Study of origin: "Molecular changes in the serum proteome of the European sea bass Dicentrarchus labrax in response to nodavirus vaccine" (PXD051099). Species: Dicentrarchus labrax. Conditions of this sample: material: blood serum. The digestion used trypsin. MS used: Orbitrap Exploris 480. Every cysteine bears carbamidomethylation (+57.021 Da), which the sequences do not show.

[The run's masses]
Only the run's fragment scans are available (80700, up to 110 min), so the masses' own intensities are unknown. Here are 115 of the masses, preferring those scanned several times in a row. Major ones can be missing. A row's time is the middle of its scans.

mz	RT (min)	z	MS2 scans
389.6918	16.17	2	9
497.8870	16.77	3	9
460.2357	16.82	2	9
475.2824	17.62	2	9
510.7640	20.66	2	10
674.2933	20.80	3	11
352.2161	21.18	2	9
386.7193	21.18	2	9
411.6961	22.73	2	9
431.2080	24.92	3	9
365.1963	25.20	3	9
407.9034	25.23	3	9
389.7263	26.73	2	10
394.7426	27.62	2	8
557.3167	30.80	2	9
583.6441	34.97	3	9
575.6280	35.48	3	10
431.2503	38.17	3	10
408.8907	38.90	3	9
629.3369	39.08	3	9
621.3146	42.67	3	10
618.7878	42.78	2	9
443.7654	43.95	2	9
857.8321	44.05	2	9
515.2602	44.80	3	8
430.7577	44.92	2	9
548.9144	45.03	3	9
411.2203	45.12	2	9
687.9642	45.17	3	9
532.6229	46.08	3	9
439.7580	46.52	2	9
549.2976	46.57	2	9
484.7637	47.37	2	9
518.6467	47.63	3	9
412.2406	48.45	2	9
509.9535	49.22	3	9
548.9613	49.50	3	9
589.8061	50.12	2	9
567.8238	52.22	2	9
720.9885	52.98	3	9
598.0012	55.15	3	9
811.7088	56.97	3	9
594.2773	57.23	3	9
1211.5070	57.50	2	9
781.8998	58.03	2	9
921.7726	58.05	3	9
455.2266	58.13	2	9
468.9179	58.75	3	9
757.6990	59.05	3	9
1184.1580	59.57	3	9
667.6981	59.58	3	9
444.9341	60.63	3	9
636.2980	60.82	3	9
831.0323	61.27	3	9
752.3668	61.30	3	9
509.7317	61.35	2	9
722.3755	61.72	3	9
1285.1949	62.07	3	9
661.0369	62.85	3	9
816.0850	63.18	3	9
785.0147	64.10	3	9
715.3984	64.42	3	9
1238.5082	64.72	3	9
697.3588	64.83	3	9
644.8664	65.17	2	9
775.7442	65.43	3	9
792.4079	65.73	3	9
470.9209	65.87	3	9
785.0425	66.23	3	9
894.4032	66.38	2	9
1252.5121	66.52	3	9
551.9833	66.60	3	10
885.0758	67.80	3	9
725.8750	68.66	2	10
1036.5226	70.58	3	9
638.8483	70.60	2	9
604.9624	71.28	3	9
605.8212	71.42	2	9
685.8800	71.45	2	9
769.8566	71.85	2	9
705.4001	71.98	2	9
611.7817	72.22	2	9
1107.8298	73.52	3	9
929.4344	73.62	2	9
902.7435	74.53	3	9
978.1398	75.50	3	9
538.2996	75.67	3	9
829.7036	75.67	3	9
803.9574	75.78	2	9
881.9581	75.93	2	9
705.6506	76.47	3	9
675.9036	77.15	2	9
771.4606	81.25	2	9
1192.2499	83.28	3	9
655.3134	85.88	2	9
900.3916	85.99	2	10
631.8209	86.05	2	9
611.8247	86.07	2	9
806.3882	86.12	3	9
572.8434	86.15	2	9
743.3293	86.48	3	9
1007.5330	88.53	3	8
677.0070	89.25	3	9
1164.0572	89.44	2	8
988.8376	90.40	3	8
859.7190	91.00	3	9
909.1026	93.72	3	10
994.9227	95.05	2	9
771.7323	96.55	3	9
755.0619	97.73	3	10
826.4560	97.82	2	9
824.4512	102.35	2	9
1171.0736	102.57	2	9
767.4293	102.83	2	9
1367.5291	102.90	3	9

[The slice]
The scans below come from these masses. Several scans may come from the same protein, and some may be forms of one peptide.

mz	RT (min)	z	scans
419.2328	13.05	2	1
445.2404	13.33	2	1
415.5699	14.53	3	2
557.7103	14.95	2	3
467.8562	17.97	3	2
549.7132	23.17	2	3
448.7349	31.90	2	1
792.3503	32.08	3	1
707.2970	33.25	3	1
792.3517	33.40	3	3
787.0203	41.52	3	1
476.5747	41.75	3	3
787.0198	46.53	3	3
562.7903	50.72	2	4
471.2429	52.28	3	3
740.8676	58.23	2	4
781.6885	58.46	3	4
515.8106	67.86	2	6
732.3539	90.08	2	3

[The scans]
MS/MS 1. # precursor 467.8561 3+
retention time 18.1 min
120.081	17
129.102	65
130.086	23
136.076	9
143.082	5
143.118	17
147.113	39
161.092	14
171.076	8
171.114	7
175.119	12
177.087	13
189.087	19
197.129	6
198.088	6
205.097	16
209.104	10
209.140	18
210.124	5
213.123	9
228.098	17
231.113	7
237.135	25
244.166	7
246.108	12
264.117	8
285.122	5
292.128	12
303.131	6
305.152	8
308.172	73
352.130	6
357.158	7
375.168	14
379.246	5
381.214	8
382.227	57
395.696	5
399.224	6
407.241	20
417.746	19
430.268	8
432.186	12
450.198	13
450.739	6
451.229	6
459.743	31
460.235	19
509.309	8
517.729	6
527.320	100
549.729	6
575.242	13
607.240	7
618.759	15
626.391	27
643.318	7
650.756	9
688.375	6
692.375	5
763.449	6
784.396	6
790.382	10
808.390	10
Candidate sequences:
  TSDNMEDM[Oxidation]RMR, probability 45%
  TSDNMEDMRM[Oxidation]R, probability 35%
  TSDNM[Oxidation]EDMRMR, probability 5%
Fragment annotation, assuming the first: 161.092: a2, 171.076: b2-18, 175.119: y1, 189.087: b2, 305.152: y4(2+), 517.729: y8-64(2+), 549.729: y8(2+), 575.242: y9-64(2+), 607.240: y9(2+), 618.759: y10-64(2+), 650.756: y10(2+)

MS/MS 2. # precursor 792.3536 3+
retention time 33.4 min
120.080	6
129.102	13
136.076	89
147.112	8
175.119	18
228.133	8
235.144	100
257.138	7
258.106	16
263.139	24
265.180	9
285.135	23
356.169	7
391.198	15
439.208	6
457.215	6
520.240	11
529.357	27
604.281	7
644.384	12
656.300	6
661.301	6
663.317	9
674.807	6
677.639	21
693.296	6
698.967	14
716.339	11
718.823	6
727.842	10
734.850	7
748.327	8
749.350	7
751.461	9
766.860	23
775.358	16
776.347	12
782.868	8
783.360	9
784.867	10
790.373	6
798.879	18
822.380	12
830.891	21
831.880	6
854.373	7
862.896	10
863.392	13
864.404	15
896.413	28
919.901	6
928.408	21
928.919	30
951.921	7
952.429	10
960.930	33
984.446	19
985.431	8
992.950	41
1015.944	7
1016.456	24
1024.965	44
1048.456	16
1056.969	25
Candidate sequences:
  YVQEMQTM[Oxidation]M[Oxidation]EQNADDVRVR, probability 90%
Fragment annotation: 136.076: Imm-Y, 175.119: y1, 235.144: a2, 263.139: b2, 265.180: y4(2+), 391.198: b3, 520.240: b4, 529.357: y4, 644.384: y5, 716.339: y12-64(2+), 748.327: y12(2+), 830.891: y14-64(2+), 854.373: y14-17(2+), 862.896: y14(2+), 863.392: y14(2+) iso1, 896.413: y15-64(2+), 919.901: y15-17(2+), 928.408: y15(2+), 1024.965: y17-64(2+), 1048.456: y17-17(2+), 1056.969: y17(2+)

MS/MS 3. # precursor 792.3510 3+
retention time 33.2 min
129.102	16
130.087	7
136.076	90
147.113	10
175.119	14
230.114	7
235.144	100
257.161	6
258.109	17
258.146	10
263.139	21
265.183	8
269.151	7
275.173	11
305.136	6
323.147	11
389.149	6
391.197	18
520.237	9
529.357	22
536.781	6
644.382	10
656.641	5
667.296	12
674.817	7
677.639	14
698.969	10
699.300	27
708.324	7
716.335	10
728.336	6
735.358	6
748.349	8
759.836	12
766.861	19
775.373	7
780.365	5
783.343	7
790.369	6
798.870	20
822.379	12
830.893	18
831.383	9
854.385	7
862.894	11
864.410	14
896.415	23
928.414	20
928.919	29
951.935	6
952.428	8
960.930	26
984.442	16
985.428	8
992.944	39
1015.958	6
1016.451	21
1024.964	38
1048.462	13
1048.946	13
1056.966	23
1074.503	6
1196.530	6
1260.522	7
The same precursor as scan 2 and at about the same time. Shared peaks include that scan's b4, y1, y4, y4(2+), y5, y14(2+), y15(2+) and y17(2+).
Candidate sequences:
  YVQEMQTM[Oxidation]M[Oxidation]EQNADDVRVR, probability 99%
Fragment annotation: 136.076: Imm-Y, 175.119: y1, 230.114: internal QT, 235.144: a2, 257.161: y2-17, 258.109: internal QE, 263.139: b2, 265.183: y4(2+), 389.149: internal QEM, 391.197: b3, 520.237: b4, 529.357: y4, 536.781: y9(2+), 644.382: y5, 674.817: y11(2+), 716.335: y12-64(2+), 748.349: y12(2+), 766.861: y13-64(2+), 798.870: y13(2+), 830.893: y14-64(2+), 854.385: y14-17(2+), 862.894: y14(2+), 896.415: y15-64(2+), 928.414: y15(2+), 928.919: y15(2+) iso1, 960.930: y16-64(2+), 992.944: y16(2+), 1024.964: y17-64(2+), 1048.462: y17-17(2+), 1056.966: y17(2+)

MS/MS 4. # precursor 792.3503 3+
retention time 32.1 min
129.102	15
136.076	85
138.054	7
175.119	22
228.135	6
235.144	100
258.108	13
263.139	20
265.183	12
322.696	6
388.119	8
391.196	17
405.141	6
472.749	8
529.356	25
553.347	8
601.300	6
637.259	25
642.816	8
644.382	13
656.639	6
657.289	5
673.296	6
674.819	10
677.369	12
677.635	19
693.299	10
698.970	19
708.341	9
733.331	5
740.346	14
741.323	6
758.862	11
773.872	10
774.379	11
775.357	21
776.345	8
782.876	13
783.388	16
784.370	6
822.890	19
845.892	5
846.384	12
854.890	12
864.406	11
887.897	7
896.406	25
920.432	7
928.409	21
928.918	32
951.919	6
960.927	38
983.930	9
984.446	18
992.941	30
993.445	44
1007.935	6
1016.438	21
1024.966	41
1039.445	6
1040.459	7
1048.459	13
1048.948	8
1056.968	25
Same precursor as scan 3. A modification may sit on another residue here, which would move the fragments between the two sites. Recurring here: that scan's y1, y4, y4(2+), y5, y11(2+), y15(2+), y16(2+) and y17(2+).
Candidate sequences:
  YVQEM[Oxidation]QTMM[Oxidation]EQNADDVRVR, probability 90%
  YVQEM[Oxidation]QTM[Oxidation]MEQNADDVRVR, probability 5%
Fragment annotation, assuming the first: 136.076: Imm-Y, 175.119: y1, 228.135: internal VQ, 235.144: a2, 258.108: internal QE, 263.139: b2, 265.183: y4(2+), 322.696: y5(2+), 391.196: b3, 472.749: y8(2+), 529.356: y4, 601.300: y10(2+), 642.816: y11-64(2+), 644.382: y5, 674.819: y11(2+), 708.341: y12-64(2+), 740.346: y12(2+), 822.890: y14-64(2+), 845.892: y14-18(2+), 846.384: y14-17(2+), 854.890: y14(2+), 896.406: y15-64(2+), 928.409: y15(2+), 928.918: y15(2+) iso1, 960.927: y16-64(2+), 983.930: y16-18(2+), 992.941: y16(2+), 993.445: y16(2+) iso1, 1024.966: y17-64(2+), 1048.459: y17-17(2+), 1056.968: y17(2+)

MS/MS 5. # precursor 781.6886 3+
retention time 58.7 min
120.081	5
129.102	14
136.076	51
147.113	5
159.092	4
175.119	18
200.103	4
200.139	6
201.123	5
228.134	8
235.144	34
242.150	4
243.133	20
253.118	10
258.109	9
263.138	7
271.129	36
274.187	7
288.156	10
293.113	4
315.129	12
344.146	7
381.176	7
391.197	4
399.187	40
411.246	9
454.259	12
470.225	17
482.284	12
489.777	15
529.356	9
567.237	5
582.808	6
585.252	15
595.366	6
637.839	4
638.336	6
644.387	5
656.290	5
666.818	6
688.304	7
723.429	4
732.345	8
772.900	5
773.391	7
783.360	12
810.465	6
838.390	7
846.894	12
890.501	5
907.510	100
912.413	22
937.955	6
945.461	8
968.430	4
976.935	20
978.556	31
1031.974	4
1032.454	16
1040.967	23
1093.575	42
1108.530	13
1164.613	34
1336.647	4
Against scan 4, this peptide measures about 31.99 Da lighter. Recurring here: that scan's b2, b3, y1, y4 and y5. Moved by the same mass, divided by the ion's charge: that scan's y15(2+) to 912.413, y16(2+) to 976.935, y17(2+) to 1040.967.
Candidate sequences:
  YVQEMQTMMEQNADDVRVR, probability 99%
Fragment annotation: 136.076: Imm-Y, 175.119: y1, 235.144: a2, 263.138: b2, 274.187: y2, 391.197: b3, 529.356: y4, 644.387: y5, 666.818: y11(2+), 732.345: y12(2+), 846.894: y14(2+), 912.413: y15(2+), 968.430: y16-17(2+), 976.935: y16(2+), 1032.454: y17-17(2+), 1040.967: y17(2+)

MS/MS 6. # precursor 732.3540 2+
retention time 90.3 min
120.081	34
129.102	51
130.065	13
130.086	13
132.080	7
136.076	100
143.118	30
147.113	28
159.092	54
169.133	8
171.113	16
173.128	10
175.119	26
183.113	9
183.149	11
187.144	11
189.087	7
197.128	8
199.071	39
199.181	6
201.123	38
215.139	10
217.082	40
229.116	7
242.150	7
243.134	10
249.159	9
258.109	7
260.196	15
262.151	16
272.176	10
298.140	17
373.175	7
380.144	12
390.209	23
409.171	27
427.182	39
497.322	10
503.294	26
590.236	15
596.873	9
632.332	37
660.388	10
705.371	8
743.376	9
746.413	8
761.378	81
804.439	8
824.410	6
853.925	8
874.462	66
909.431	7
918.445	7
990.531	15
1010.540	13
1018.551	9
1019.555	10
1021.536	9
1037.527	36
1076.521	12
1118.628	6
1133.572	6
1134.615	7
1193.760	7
Candidate sequences:
  [Gln->pyro-Glu]-QVSEYLEEIQSR, probability 99%
Fragment annotation: 136.076: Imm-Y, 175.119: y1, 183.113: a2, 189.087: internal SE-28, 199.071: internal SE-18, 215.139: internal LE-28, 217.082: internal SE, 242.150: internal IQ, 243.134: internal LE, 262.151: y2, 298.140: b3, 380.144: internal SEY, 390.209: y3, 409.171: b4-18, 427.182: b4, 503.294: y4, 632.332: y5, 761.378: y6, 874.462: y7, 1037.527: y8

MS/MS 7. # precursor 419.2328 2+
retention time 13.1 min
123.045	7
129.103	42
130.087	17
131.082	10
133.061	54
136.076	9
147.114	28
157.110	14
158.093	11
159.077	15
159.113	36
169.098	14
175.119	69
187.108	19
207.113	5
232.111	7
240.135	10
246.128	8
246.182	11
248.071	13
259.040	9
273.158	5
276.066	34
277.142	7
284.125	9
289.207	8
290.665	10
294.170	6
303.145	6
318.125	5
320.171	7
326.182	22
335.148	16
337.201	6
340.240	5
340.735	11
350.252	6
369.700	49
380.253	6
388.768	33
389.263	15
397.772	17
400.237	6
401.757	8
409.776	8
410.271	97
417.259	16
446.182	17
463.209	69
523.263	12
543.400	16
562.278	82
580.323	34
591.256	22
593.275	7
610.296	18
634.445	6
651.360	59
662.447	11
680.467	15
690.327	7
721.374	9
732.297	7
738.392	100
Candidate sequences:
  VSAYNRK, probability 85%
Fragment annotation: 129.103: y1-18, 130.087: y1-17, 136.076: Imm-Y, 147.114: y1, 159.113: a2, 169.098: b2-18, 187.108: b2, 240.135: b3-18, 290.665: y4(2+), 326.182: y5(2+), 369.700: y6(2+), 417.259: y3, 580.323: y4, 651.360: y5, 738.392: y6

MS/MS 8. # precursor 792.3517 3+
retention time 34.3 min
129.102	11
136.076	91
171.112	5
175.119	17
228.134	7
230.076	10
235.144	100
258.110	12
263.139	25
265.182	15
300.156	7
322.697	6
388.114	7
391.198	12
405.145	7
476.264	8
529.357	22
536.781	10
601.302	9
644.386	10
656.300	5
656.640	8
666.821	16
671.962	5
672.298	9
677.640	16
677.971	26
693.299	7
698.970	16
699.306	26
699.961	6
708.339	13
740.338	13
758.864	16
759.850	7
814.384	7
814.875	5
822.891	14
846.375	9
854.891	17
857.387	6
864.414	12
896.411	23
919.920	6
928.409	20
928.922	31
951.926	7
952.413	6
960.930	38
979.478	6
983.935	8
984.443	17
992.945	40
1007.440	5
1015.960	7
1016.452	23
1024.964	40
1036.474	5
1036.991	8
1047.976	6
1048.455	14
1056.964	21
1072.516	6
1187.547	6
Same precursor as scan 3. A modification may sit on another residue here, which would move the fragments between the two sites. Shared peaks include that scan's b3, y1, y4, y4(2+), y5, y9(2+), y15(2+) and y17(2+).
Candidate sequences:
  YVQEM[Oxidation]QTM[Oxidation]MEQNADDVRVR, probability 90%
  YVQEM[Oxidation]QTMM[Oxidation]EQNADDVRVR, probability 10%
Fragment annotation, assuming the first: 136.076: Imm-Y, 175.119: y1, 228.134: internal VQ, 235.144: a2, 258.110: internal QE, 263.139: b2, 265.182: y4(2+), 322.697: y5(2+), 391.198: b3, 405.145: internal QEM[Oxidation], 529.357: y4, 536.781: y9(2+), 601.302: y10(2+), 644.386: y5, 666.821: y11(2+), 708.339: y12-64(2+), 740.338: y12(2+), 822.891: y14-64(2+), 846.375: y14-17(2+), 854.891: y14(2+), 896.411: y15-64(2+), 928.409: y15(2+), 983.935: y16-18(2+), 984.443: y16-18(2+) iso1, 1024.964: y17-64(2+), 1048.455: y17-17(2+), 1056.964: y17(2+)

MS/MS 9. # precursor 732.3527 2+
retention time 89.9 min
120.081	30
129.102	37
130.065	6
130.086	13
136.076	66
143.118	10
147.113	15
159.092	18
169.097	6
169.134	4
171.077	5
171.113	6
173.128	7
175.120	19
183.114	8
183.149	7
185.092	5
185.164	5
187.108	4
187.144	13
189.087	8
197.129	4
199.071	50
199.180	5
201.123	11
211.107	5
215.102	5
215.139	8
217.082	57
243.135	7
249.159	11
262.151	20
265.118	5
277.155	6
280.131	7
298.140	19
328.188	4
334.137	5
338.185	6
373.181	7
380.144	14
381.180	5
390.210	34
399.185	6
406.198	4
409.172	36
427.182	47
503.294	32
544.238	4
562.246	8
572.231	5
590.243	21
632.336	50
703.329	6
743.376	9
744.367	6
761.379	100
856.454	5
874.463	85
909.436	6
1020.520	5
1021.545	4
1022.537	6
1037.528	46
The same precursor as scan 6 and at about the same time. Shared peaks include scan 6's y1, y2, y3, y4, y5, y6, y7 and y8.
Candidate sequences:
  [Gln->pyro-Glu]-QVSEYLEEIQSR, probability 99%
Fragment annotation: 136.076: Imm-Y, 169.097: internal VS-18, 175.120: y1, 183.114: a2, 187.108: internal VS, 189.087: internal SE-28, 199.071: internal SE-18, 211.107: b2, 215.139: internal LE-28, 217.082: internal SE, 243.135: internal LE, 249.159: internal YL-28, 262.151: y2, 277.155: internal YL, 280.131: b3-18, 298.140: b3, 373.181: y3-17, 380.144: internal SEY, 390.210: y3, 399.185: a4, 406.198: internal EYL, 409.172: b4-18, 427.182: b4, 503.294: y4, 572.231: b5-18, 590.243: b5, 632.336: y5, 703.329: b6, 761.379: y6, 856.454: y7-18, 874.463: y7, 1037.528: y8

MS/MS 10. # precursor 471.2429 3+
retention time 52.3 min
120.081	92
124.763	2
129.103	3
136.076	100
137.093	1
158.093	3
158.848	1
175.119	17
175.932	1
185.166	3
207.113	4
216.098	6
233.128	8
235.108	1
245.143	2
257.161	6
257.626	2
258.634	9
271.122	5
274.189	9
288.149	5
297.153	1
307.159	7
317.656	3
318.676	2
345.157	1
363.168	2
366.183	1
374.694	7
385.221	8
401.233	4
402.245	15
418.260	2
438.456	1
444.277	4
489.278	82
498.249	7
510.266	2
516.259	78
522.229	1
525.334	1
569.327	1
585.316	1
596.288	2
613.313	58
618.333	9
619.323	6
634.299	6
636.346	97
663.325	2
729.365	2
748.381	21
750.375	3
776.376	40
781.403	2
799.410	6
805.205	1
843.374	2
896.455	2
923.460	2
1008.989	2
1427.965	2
Candidate sequences:
  MRLDPYFSQVR, probability 99%
Fragment annotation: 120.081: Imm-F, 136.076: Imm-Y, 158.093: y1-17, 175.119: y1, 207.113: internal FS-28, 216.098: internal SQ, 235.108: internal FS, 245.143: y4(2+), 257.161: y2-17, 258.634: b4(2+), 271.122: b2-17, 274.189: y2, 288.149: b2, 307.159: b5(2+), 318.676: y5(2+), 345.157: internal FSQ-18, 363.168: internal FSQ, 385.221: y3-17, 401.233: b3, 402.245: y3, 489.278: y4, 498.249: b4-18, 516.259: b4, 585.316: a5, 596.288: b5-17, 613.313: b5, 618.333: y5-18, 619.323: y5-17, 636.346: y5, 748.381: a6, 776.376: b6, 781.403: y6-18, 799.410: y6, 896.455: y7

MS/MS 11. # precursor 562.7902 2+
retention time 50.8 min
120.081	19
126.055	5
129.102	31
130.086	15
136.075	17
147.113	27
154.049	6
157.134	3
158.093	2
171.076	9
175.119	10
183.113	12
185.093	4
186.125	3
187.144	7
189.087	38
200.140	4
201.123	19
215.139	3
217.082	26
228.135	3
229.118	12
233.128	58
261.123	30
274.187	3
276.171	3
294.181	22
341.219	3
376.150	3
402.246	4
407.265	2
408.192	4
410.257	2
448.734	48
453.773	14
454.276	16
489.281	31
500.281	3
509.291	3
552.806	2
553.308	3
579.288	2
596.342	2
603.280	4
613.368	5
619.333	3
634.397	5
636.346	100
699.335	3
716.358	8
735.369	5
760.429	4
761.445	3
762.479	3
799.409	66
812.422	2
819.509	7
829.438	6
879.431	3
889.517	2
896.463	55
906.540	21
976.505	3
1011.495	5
Against scan 10, this peptide measures about 287.14 Da lighter. The peaks in common include scan 10's y1, y2, y3, y4, y5, y6 and y7. Shifted by that mass: that scan's b4 to 229.118 (b2 here).
Candidate sequences:
  LDPYFSQVR, probability 99%
Fragment annotation: 120.081: Imm-F, 136.075: Imm-Y, 158.093: y1-17, 175.119: y1, 200.140: internal QV-28, 201.123: a2, 228.135: internal QV, 229.118: b2, 233.128: internal PY-28, 261.123: internal PY, 274.187: y2, 376.150: internal DPY, 402.246: y3, 408.192: internal PYF, 448.734: y7(2+), 489.281: y4, 636.346: y5, 799.409: y6, 879.431: y7-17, 896.463: y7, 1011.495: y8

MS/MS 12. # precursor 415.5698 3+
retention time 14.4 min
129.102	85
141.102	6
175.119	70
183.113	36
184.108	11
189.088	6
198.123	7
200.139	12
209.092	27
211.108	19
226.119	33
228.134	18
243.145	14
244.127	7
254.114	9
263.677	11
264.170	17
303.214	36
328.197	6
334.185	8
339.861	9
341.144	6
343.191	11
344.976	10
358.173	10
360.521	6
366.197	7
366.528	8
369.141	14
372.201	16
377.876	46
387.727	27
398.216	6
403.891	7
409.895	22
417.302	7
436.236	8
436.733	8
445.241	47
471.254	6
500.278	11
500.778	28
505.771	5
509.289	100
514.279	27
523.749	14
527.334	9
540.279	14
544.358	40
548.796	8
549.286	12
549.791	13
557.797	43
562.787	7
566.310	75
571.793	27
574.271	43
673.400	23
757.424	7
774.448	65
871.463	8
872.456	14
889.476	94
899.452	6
Candidate sequences:
  LNKDTEQIKR, probability 99%
Fragment annotation: 175.119: y1, 200.139: a2, 211.108: b2-17, 228.134: b2, 243.145: internal NK, 264.170: y4-17(2+), 303.214: y2, 328.197: y5-18(2+), 339.861: y8(3+), 358.173: internal NKD, 377.876: y9(3+), 387.727: y6(2+), 409.895: parent-17(3+), 436.236: y7-18(2+), 436.733: y7-17(2+), 445.241: y7(2+), 471.254: b4, 500.278: y8-18(2+), 500.778: y8-17(2+), 509.289: y8(2+), 527.334: y4-17, 544.358: y4, 557.797: y9-17(2+), 566.310: y9(2+), 673.400: y5, 757.424: y6-17, 774.448: y6, 871.463: y7-18, 872.456: y7-17, 889.476: y7

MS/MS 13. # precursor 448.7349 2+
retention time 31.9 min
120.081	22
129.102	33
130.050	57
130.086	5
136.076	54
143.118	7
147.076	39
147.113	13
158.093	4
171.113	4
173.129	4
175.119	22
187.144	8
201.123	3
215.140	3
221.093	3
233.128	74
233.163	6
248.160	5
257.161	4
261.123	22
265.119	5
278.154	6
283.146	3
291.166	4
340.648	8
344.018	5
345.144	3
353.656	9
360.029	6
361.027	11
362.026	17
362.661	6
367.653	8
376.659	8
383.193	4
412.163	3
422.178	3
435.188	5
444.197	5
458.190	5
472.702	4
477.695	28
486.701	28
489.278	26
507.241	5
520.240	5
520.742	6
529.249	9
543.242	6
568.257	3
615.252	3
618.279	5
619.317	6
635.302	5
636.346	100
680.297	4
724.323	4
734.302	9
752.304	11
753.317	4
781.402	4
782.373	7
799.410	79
Against scan 11, this peptide measures about 228.11 Da lighter. Shared peaks include that scan's y1, y4, y5 and y6.
Candidate sequences:
  PYFSQVR, probability 95%
Fragment annotation: 120.081: Imm-F, 136.076: Imm-Y, 158.093: y1-17, 175.119: y1, 233.128: a2, 257.161: y2-17, 261.123: b2, 489.278: y4, 619.317: y5-17, 636.346: y5, 781.402: y6-18, 799.410: y6

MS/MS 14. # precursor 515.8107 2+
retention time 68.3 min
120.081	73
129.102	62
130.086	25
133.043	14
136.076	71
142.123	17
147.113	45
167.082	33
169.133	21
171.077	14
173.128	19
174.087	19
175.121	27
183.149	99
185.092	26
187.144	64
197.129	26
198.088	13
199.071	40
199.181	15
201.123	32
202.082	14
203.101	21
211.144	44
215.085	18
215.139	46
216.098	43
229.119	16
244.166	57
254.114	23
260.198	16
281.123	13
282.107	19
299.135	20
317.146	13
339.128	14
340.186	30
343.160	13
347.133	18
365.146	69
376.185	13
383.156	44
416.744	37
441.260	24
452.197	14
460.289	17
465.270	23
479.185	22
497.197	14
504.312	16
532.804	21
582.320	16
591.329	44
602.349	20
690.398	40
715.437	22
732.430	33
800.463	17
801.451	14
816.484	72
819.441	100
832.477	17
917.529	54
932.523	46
Candidate sequences:
  ITTLNDLLK, probability 99%
Fragment annotation: 129.102: y1-18, 130.086: y1-17, 147.113: y1, 187.144: a2, 197.129: b2-18, 215.139: b2, 260.198: y2, 602.349: y5, 715.437: y6, 816.484: y7, 917.529: y8

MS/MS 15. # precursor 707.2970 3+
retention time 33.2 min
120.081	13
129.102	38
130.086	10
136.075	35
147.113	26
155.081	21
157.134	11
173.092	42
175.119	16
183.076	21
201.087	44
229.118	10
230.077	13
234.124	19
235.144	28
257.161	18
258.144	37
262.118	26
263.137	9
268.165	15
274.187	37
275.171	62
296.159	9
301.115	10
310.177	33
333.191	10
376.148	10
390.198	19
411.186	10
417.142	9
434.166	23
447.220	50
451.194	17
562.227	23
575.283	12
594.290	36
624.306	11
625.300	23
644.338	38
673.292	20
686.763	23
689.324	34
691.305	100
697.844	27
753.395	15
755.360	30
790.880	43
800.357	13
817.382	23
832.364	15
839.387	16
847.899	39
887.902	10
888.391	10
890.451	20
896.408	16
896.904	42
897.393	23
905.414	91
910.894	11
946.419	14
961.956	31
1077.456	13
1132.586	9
Against scan 3, the neutral mass is about 255.16 Da lighter. Shared peaks include that scan's b2 and y1. Shifted by that mass: that scan's y4 to 274.187 (y2 here).
Candidate sequences:
  YVQEM[Oxidation]QTM[Oxidation]MEQNADDVR, probability 85%
  YVQEMQTM[Oxidation]M[Oxidation]EQNADDVR, probability 5%
  YVQEM[Oxidation]QTMM[Oxidation]EQNADDVR, probability 5%
Fragment annotation, assuming the first: 136.075: Imm-Y, 175.119: y1, 235.144: a2, 257.161: y2-17, 263.137: b2, 274.187: y2, 575.283: y5, 689.324: y6, 800.357: y7-17, 817.382: y7, 946.419: y8, 1077.456: y9

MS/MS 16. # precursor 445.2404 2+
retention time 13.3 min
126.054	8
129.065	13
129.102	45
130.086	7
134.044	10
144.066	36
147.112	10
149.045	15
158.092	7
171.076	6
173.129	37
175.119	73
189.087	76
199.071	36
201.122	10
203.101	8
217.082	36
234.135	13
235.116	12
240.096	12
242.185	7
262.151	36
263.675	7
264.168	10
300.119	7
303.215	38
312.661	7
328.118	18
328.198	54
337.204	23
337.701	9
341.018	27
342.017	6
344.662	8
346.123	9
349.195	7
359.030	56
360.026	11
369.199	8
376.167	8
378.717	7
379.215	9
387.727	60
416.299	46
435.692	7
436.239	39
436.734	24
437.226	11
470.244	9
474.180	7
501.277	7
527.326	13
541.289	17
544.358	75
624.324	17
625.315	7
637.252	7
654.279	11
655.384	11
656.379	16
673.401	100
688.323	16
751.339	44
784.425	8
Compared with scan 12, this peptide measures about 355.22 Da lighter. The peaks in common include that scan's y1, y2, y4, y5 and y6(2+).
Candidate sequences:
  DTEQIKR, probability 99%
Fragment annotation: 158.092: y1-17, 175.119: y1, 189.087: a2, 199.071: b2-18, 217.082: b2, 242.185: internal IK, 264.168: y4-17(2+), 303.215: y2, 328.118: b3-18, 328.198: y5-18(2+), 337.204: y5(2+), 346.123: b3, 379.215: y6-17(2+), 387.727: y6(2+), 416.299: y3, 436.239: parent-18(2+), 474.180: b4, 527.326: y4-17, 544.358: y4, 655.384: y5-18, 656.379: y5-17, 673.401: y5

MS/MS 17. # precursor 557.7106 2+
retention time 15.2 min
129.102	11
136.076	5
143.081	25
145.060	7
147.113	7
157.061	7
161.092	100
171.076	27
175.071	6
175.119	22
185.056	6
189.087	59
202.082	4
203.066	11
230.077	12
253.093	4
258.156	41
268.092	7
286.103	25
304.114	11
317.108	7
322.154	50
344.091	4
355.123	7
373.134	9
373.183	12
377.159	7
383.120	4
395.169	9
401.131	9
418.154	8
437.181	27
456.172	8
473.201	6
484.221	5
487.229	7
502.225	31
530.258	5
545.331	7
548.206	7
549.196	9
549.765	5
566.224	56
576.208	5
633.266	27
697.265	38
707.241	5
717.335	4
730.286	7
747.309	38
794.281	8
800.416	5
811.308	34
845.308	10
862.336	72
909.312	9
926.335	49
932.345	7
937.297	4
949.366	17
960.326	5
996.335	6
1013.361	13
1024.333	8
Candidate sequences:
  TSDNMEDM[Oxidation]R, probability 99%
Fragment annotation: 161.092: a2, 171.076: b2-18, 175.071: internal SD-28, 175.119: y1, 185.056: internal SD-18, 189.087: b2, 202.082: internal DN-28, 203.066: internal SD, 230.077: internal DN, 258.156: y2-64, 286.103: b3-18, 304.114: b3, 317.108: internal SDN, 322.154: y2, 373.183: y3-64, 401.131: b4-17, 418.154: b4, 437.181: y3, 502.225: y4-64, 549.196: b5, 566.224: y4, 633.266: y5-64, 697.265: y5, 747.309: y6-64, 794.281: y6-17, 811.308: y6, 862.336: y7-64, 909.312: y7-17, 926.335: y7, 949.366: y8-64, 996.335: y8-17, 1013.361: y8

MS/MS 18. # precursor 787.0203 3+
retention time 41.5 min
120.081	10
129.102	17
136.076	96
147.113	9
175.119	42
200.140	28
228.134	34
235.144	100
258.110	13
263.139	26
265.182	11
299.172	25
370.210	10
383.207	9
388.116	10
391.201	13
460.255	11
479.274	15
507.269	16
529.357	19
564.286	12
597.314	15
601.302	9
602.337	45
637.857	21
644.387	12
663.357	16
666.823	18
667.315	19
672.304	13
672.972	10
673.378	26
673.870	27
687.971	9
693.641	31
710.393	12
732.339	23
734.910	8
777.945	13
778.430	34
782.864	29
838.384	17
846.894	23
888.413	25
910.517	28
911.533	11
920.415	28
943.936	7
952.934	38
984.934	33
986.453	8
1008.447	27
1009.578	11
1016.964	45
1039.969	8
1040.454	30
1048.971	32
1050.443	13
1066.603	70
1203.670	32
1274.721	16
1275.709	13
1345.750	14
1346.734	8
Relative to scan 4, the neutral mass is about 15.99 Da lighter. The peaks in common include that scan's b2, b3, y1, y4, y4(2+), y5 and y10(2+). Shifted by that mass, divided by the ion's charge: scan 4's y11(2+) to 666.823, y12(2+) to 732.339, y14(2+) to 846.894, y15(2+) to 920.415, y16(2+) to 984.934.
Candidate sequences:
  YVQEM[Oxidation]QTMMEQNADDVRVR, probability 99%
Fragment annotation: 136.076: Imm-Y, 175.119: y1, 235.144: a2, 263.139: b2, 265.182: y4(2+), 391.201: b3, 529.357: y4, 601.302: y10(2+), 644.387: y5, 666.823: y11(2+), 732.339: y12(2+), 782.864: y13(2+), 838.384: y14-17(2+), 846.894: y14(2+), 888.413: y15-64(2+), 920.415: y15(2+), 952.934: y16-64(2+), 984.934: y16(2+), 1016.964: y17-64(2+), 1039.969: y17-18(2+), 1040.454: y17-17(2+), 1048.971: y17(2+)

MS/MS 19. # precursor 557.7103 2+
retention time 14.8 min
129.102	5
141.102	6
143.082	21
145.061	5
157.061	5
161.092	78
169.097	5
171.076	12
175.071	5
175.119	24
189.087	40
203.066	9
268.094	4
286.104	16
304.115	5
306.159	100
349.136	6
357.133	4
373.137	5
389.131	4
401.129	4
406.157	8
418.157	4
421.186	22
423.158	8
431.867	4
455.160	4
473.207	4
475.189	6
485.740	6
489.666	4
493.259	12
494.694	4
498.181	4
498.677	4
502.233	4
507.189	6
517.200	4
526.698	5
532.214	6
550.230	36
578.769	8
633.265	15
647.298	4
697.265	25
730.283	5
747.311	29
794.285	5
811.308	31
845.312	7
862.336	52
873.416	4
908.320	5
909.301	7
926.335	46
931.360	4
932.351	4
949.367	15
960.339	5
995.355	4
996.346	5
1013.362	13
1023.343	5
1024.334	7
Same precursor as scan 17 and at about the same time. A modification may sit on another residue here, which would move the fragments between the two sites. Recurring here: scan 17's b2, b3, b4, y1, y5, y6, y7 and y8.
Candidate sequences:
  TSDNM[Oxidation]EDMR, probability 99%
Fragment annotation: 161.092: a2, 171.076: b2-18, 175.071: internal SD-28, 175.119: y1, 189.087: b2, 203.066: internal SD, 286.104: b3-18, 304.115: b3, 306.159: y2, 349.136: y5(2+), 401.129: b4-17, 406.157: y6(2+), 418.157: b4, 421.186: y3, 455.160: y7-17(2+), 475.189: y8-64(2+), 498.181: y8-18(2+), 498.677: y8-17(2+), 507.189: y8(2+), 532.214: y4-18, 550.230: y4, 633.265: y5-64, 697.265: y5, 747.311: y6-64, 794.285: y6-17, 811.308: y6, 862.336: y7-64, 908.320: y7-18, 909.301: y7-17, 926.335: y7, 949.367: y8-64, 995.355: y8-18, 996.346: y8-17, 1013.362: y8

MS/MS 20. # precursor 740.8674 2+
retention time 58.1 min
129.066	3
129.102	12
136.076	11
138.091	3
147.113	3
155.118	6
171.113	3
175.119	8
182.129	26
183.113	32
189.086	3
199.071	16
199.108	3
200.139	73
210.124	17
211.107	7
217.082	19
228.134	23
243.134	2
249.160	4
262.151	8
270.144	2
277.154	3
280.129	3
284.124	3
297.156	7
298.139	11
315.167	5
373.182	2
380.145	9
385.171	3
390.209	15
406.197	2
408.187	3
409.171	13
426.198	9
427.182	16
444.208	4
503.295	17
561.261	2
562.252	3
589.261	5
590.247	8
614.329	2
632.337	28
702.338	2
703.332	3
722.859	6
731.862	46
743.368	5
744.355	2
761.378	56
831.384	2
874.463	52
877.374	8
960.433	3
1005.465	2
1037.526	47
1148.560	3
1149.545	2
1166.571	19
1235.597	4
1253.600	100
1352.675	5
Compared with scan 6, this peptide measures about 17.03 Da heavier. The peaks in common include scan 6's y1, y2, y3, y4, y5, y6, y7 and y8. Moved by the same mass: scan 6's b3 to 315.167, b4 to 444.208.
Candidate sequences:
  QVSEYLEEIQSR, probability 99%
Fragment annotation: 136.076: Imm-Y, 175.119: y1, 189.086: internal SE-28, 199.071: internal SE-18, 200.139: a2, 210.124: b2-18, 211.107: b2-17, 217.082: internal SE, 228.134: b2, 243.134: internal LE, 249.160: internal YL-28, 262.151: y2, 277.154: internal YL, 297.156: b3-18, 298.139: b3-17, 315.167: b3, 373.182: y3-17, 380.145: internal SEY, 390.209: y3, 406.197: internal EYL, 426.198: b4-18, 427.182: b4-17, 444.208: b4, 503.295: y4, 589.261: b5-18, 590.247: b5-17, 614.329: y5-18, 632.337: y5, 703.332: b6-17, 731.862: parent-18(2+), 743.368: y6-18, 744.355: y6-17, 761.378: y6, 831.384: b7-18, 874.463: y7, 960.433: b8-18, 1037.526: y8, 1148.560: y9-18, 1149.545: y9-17, 1166.571: y9, 1235.597: y10-18, 1253.600: y10, 1352.675: y11
Probable second peptide in the scan: TPADVTTLSVEVKPEADCTGK (3+), giving 147.113: y1, 199.108: b2, 270.144: b3, 385.171: b4, 877.374: y8, 1005.465: y9

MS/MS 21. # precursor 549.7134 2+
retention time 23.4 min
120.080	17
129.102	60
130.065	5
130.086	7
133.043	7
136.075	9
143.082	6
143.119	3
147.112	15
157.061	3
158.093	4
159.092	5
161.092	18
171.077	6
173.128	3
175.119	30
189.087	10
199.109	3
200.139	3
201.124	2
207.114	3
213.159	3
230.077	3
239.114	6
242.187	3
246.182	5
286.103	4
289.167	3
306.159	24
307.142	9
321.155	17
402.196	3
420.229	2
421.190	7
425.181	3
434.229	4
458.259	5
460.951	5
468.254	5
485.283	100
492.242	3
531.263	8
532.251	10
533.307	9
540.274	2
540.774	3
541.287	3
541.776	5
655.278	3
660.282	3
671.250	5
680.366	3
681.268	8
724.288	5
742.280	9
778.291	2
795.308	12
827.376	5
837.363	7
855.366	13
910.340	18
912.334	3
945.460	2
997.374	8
Relative to scan 19, the neutral mass is about 15.99 Da lighter. Recurring here: scan 19's b2, y1, y2 and y3. Shifted by that mass: scan 19's y5 to 681.268, y6 to 795.308, y7 to 910.340, y8 to 997.374.
Candidate sequences:
  TSDNMEDMR, probability 99%
Fragment annotation: 158.093: y1-17, 161.092: a2, 171.077: b2-18, 175.119: y1, 189.087: b2, 286.103: b3-18, 306.159: y2, 421.190: y3, 681.268: y5, 778.291: y6-17, 795.308: y6, 910.340: y7, 997.374: y8

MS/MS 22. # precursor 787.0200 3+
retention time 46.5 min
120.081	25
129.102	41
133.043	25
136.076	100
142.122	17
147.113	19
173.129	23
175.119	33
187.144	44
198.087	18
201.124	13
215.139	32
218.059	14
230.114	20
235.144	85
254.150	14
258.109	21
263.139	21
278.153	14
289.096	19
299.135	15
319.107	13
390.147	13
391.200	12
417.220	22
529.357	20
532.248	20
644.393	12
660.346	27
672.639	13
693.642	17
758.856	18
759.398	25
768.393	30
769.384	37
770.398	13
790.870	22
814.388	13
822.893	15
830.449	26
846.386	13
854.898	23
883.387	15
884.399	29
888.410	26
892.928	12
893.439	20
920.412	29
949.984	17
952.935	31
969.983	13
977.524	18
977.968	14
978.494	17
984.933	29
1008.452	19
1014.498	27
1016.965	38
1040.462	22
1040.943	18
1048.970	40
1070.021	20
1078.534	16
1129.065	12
Candidate sequences:
  YVQEMQTMM[Oxidation]EQNADDVRVR, probability 50%
  YVQEMQTM[Oxidation]MEQNADDVRVR, probability 50%
Fragment annotation, assuming the first: 136.076: Imm-Y, 175.119: y1, 235.144: a2, 263.139: b2, 391.200: b3, 529.357: y4, 644.393: y5, 759.398: y6, 790.870: y13(2+), 822.893: y14-64(2+), 830.449: y7, 846.386: y14-17(2+), 854.898: y14(2+), 888.410: y15-64(2+), 920.412: y15(2+), 952.935: y16-64(2+), 984.933: y16(2+), 1016.965: y17-64(2+), 1040.462: y17-17(2+), 1048.970: y17(2+)

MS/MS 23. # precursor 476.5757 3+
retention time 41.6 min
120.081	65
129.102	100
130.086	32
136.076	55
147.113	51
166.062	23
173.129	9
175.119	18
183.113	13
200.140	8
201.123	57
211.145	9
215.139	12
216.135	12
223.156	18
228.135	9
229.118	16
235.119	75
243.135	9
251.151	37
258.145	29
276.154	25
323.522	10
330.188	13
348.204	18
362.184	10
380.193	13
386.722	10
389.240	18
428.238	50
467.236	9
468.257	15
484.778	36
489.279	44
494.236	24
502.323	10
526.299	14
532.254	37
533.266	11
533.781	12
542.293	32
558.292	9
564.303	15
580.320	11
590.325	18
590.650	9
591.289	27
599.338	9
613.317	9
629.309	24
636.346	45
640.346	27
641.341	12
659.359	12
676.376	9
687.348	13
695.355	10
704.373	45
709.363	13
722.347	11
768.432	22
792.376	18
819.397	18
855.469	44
Compared with scan 10, this peptide measures about 16.00 Da heavier. Recurring here: that scan's y1, y4 and y5. Shifted by that mass: that scan's b4 to 532.254, b5 to 629.309, b6 to 792.376.
Candidate sequences:
  M[Oxidation]RLDPYFSQVR, probability 98%
Fragment annotation: 120.081: Imm-F, 136.076: Imm-Y, 175.119: y1, 468.257: b4-64, 489.279: y4, 532.254: b4, 629.309: b5, 636.346: y5, 722.347: internal PYFSQV, 792.376: b6

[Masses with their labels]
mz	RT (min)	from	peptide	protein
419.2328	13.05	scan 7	VSAYNRK	apoea
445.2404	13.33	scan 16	DTEQIKR	apoea
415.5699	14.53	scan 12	LNKDTEQIKR	apoea
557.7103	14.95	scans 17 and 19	TSDNMEDM[Oxidation]R	apoea
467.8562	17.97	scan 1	TSDNMEDM[Oxidation]RMR (site uncertain)	apoea
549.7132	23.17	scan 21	TSDNMEDMR	apoea
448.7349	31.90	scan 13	PYFSQVR	apoea
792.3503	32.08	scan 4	YVQEM[Oxidation]QTMM[Oxidation]EQNADDVRVR (site uncertain)	apoea
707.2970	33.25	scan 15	YVQEM[Oxidation]QTM[Oxidation]MEQNADDVR (site uncertain)	apoea
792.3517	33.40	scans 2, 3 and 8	YVQEMQTM[Oxidation]M[Oxidation]EQNADDVRVR	apoea
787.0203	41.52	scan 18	YVQEM[Oxidation]QTMMEQNADDVRVR	apoea
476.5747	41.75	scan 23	M[Oxidation]RLDPYFSQVR	apoea
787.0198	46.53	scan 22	YVQEMQTMM[Oxidation]EQNADDVRVR (site uncertain)	apoea
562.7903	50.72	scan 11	LDPYFSQVR	apoea
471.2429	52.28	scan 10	MRLDPYFSQVR	apoea
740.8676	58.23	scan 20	QVSEYLEEIQSR	apoea
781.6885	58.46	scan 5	YVQEMQTMMEQNADDVRVR	apoea
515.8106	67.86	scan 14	ITTLNDLLK	apoea
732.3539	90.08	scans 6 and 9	[Gln->pyro-Glu]-QVSEYLEEIQSR	apoea

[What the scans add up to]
- Scans 1, 2, 3, 4, 5, 6, 7, 8, 9, 10, 11, 12, 13, 14, 15, 16, 17, 18, 19, 20, 21, 22 and 23: 12 peptides of Apolipoprotein Ea (apoea, A0A8C4E134). These scans cover residues 122-147, 152-193 and 200-208 of its 257 residues.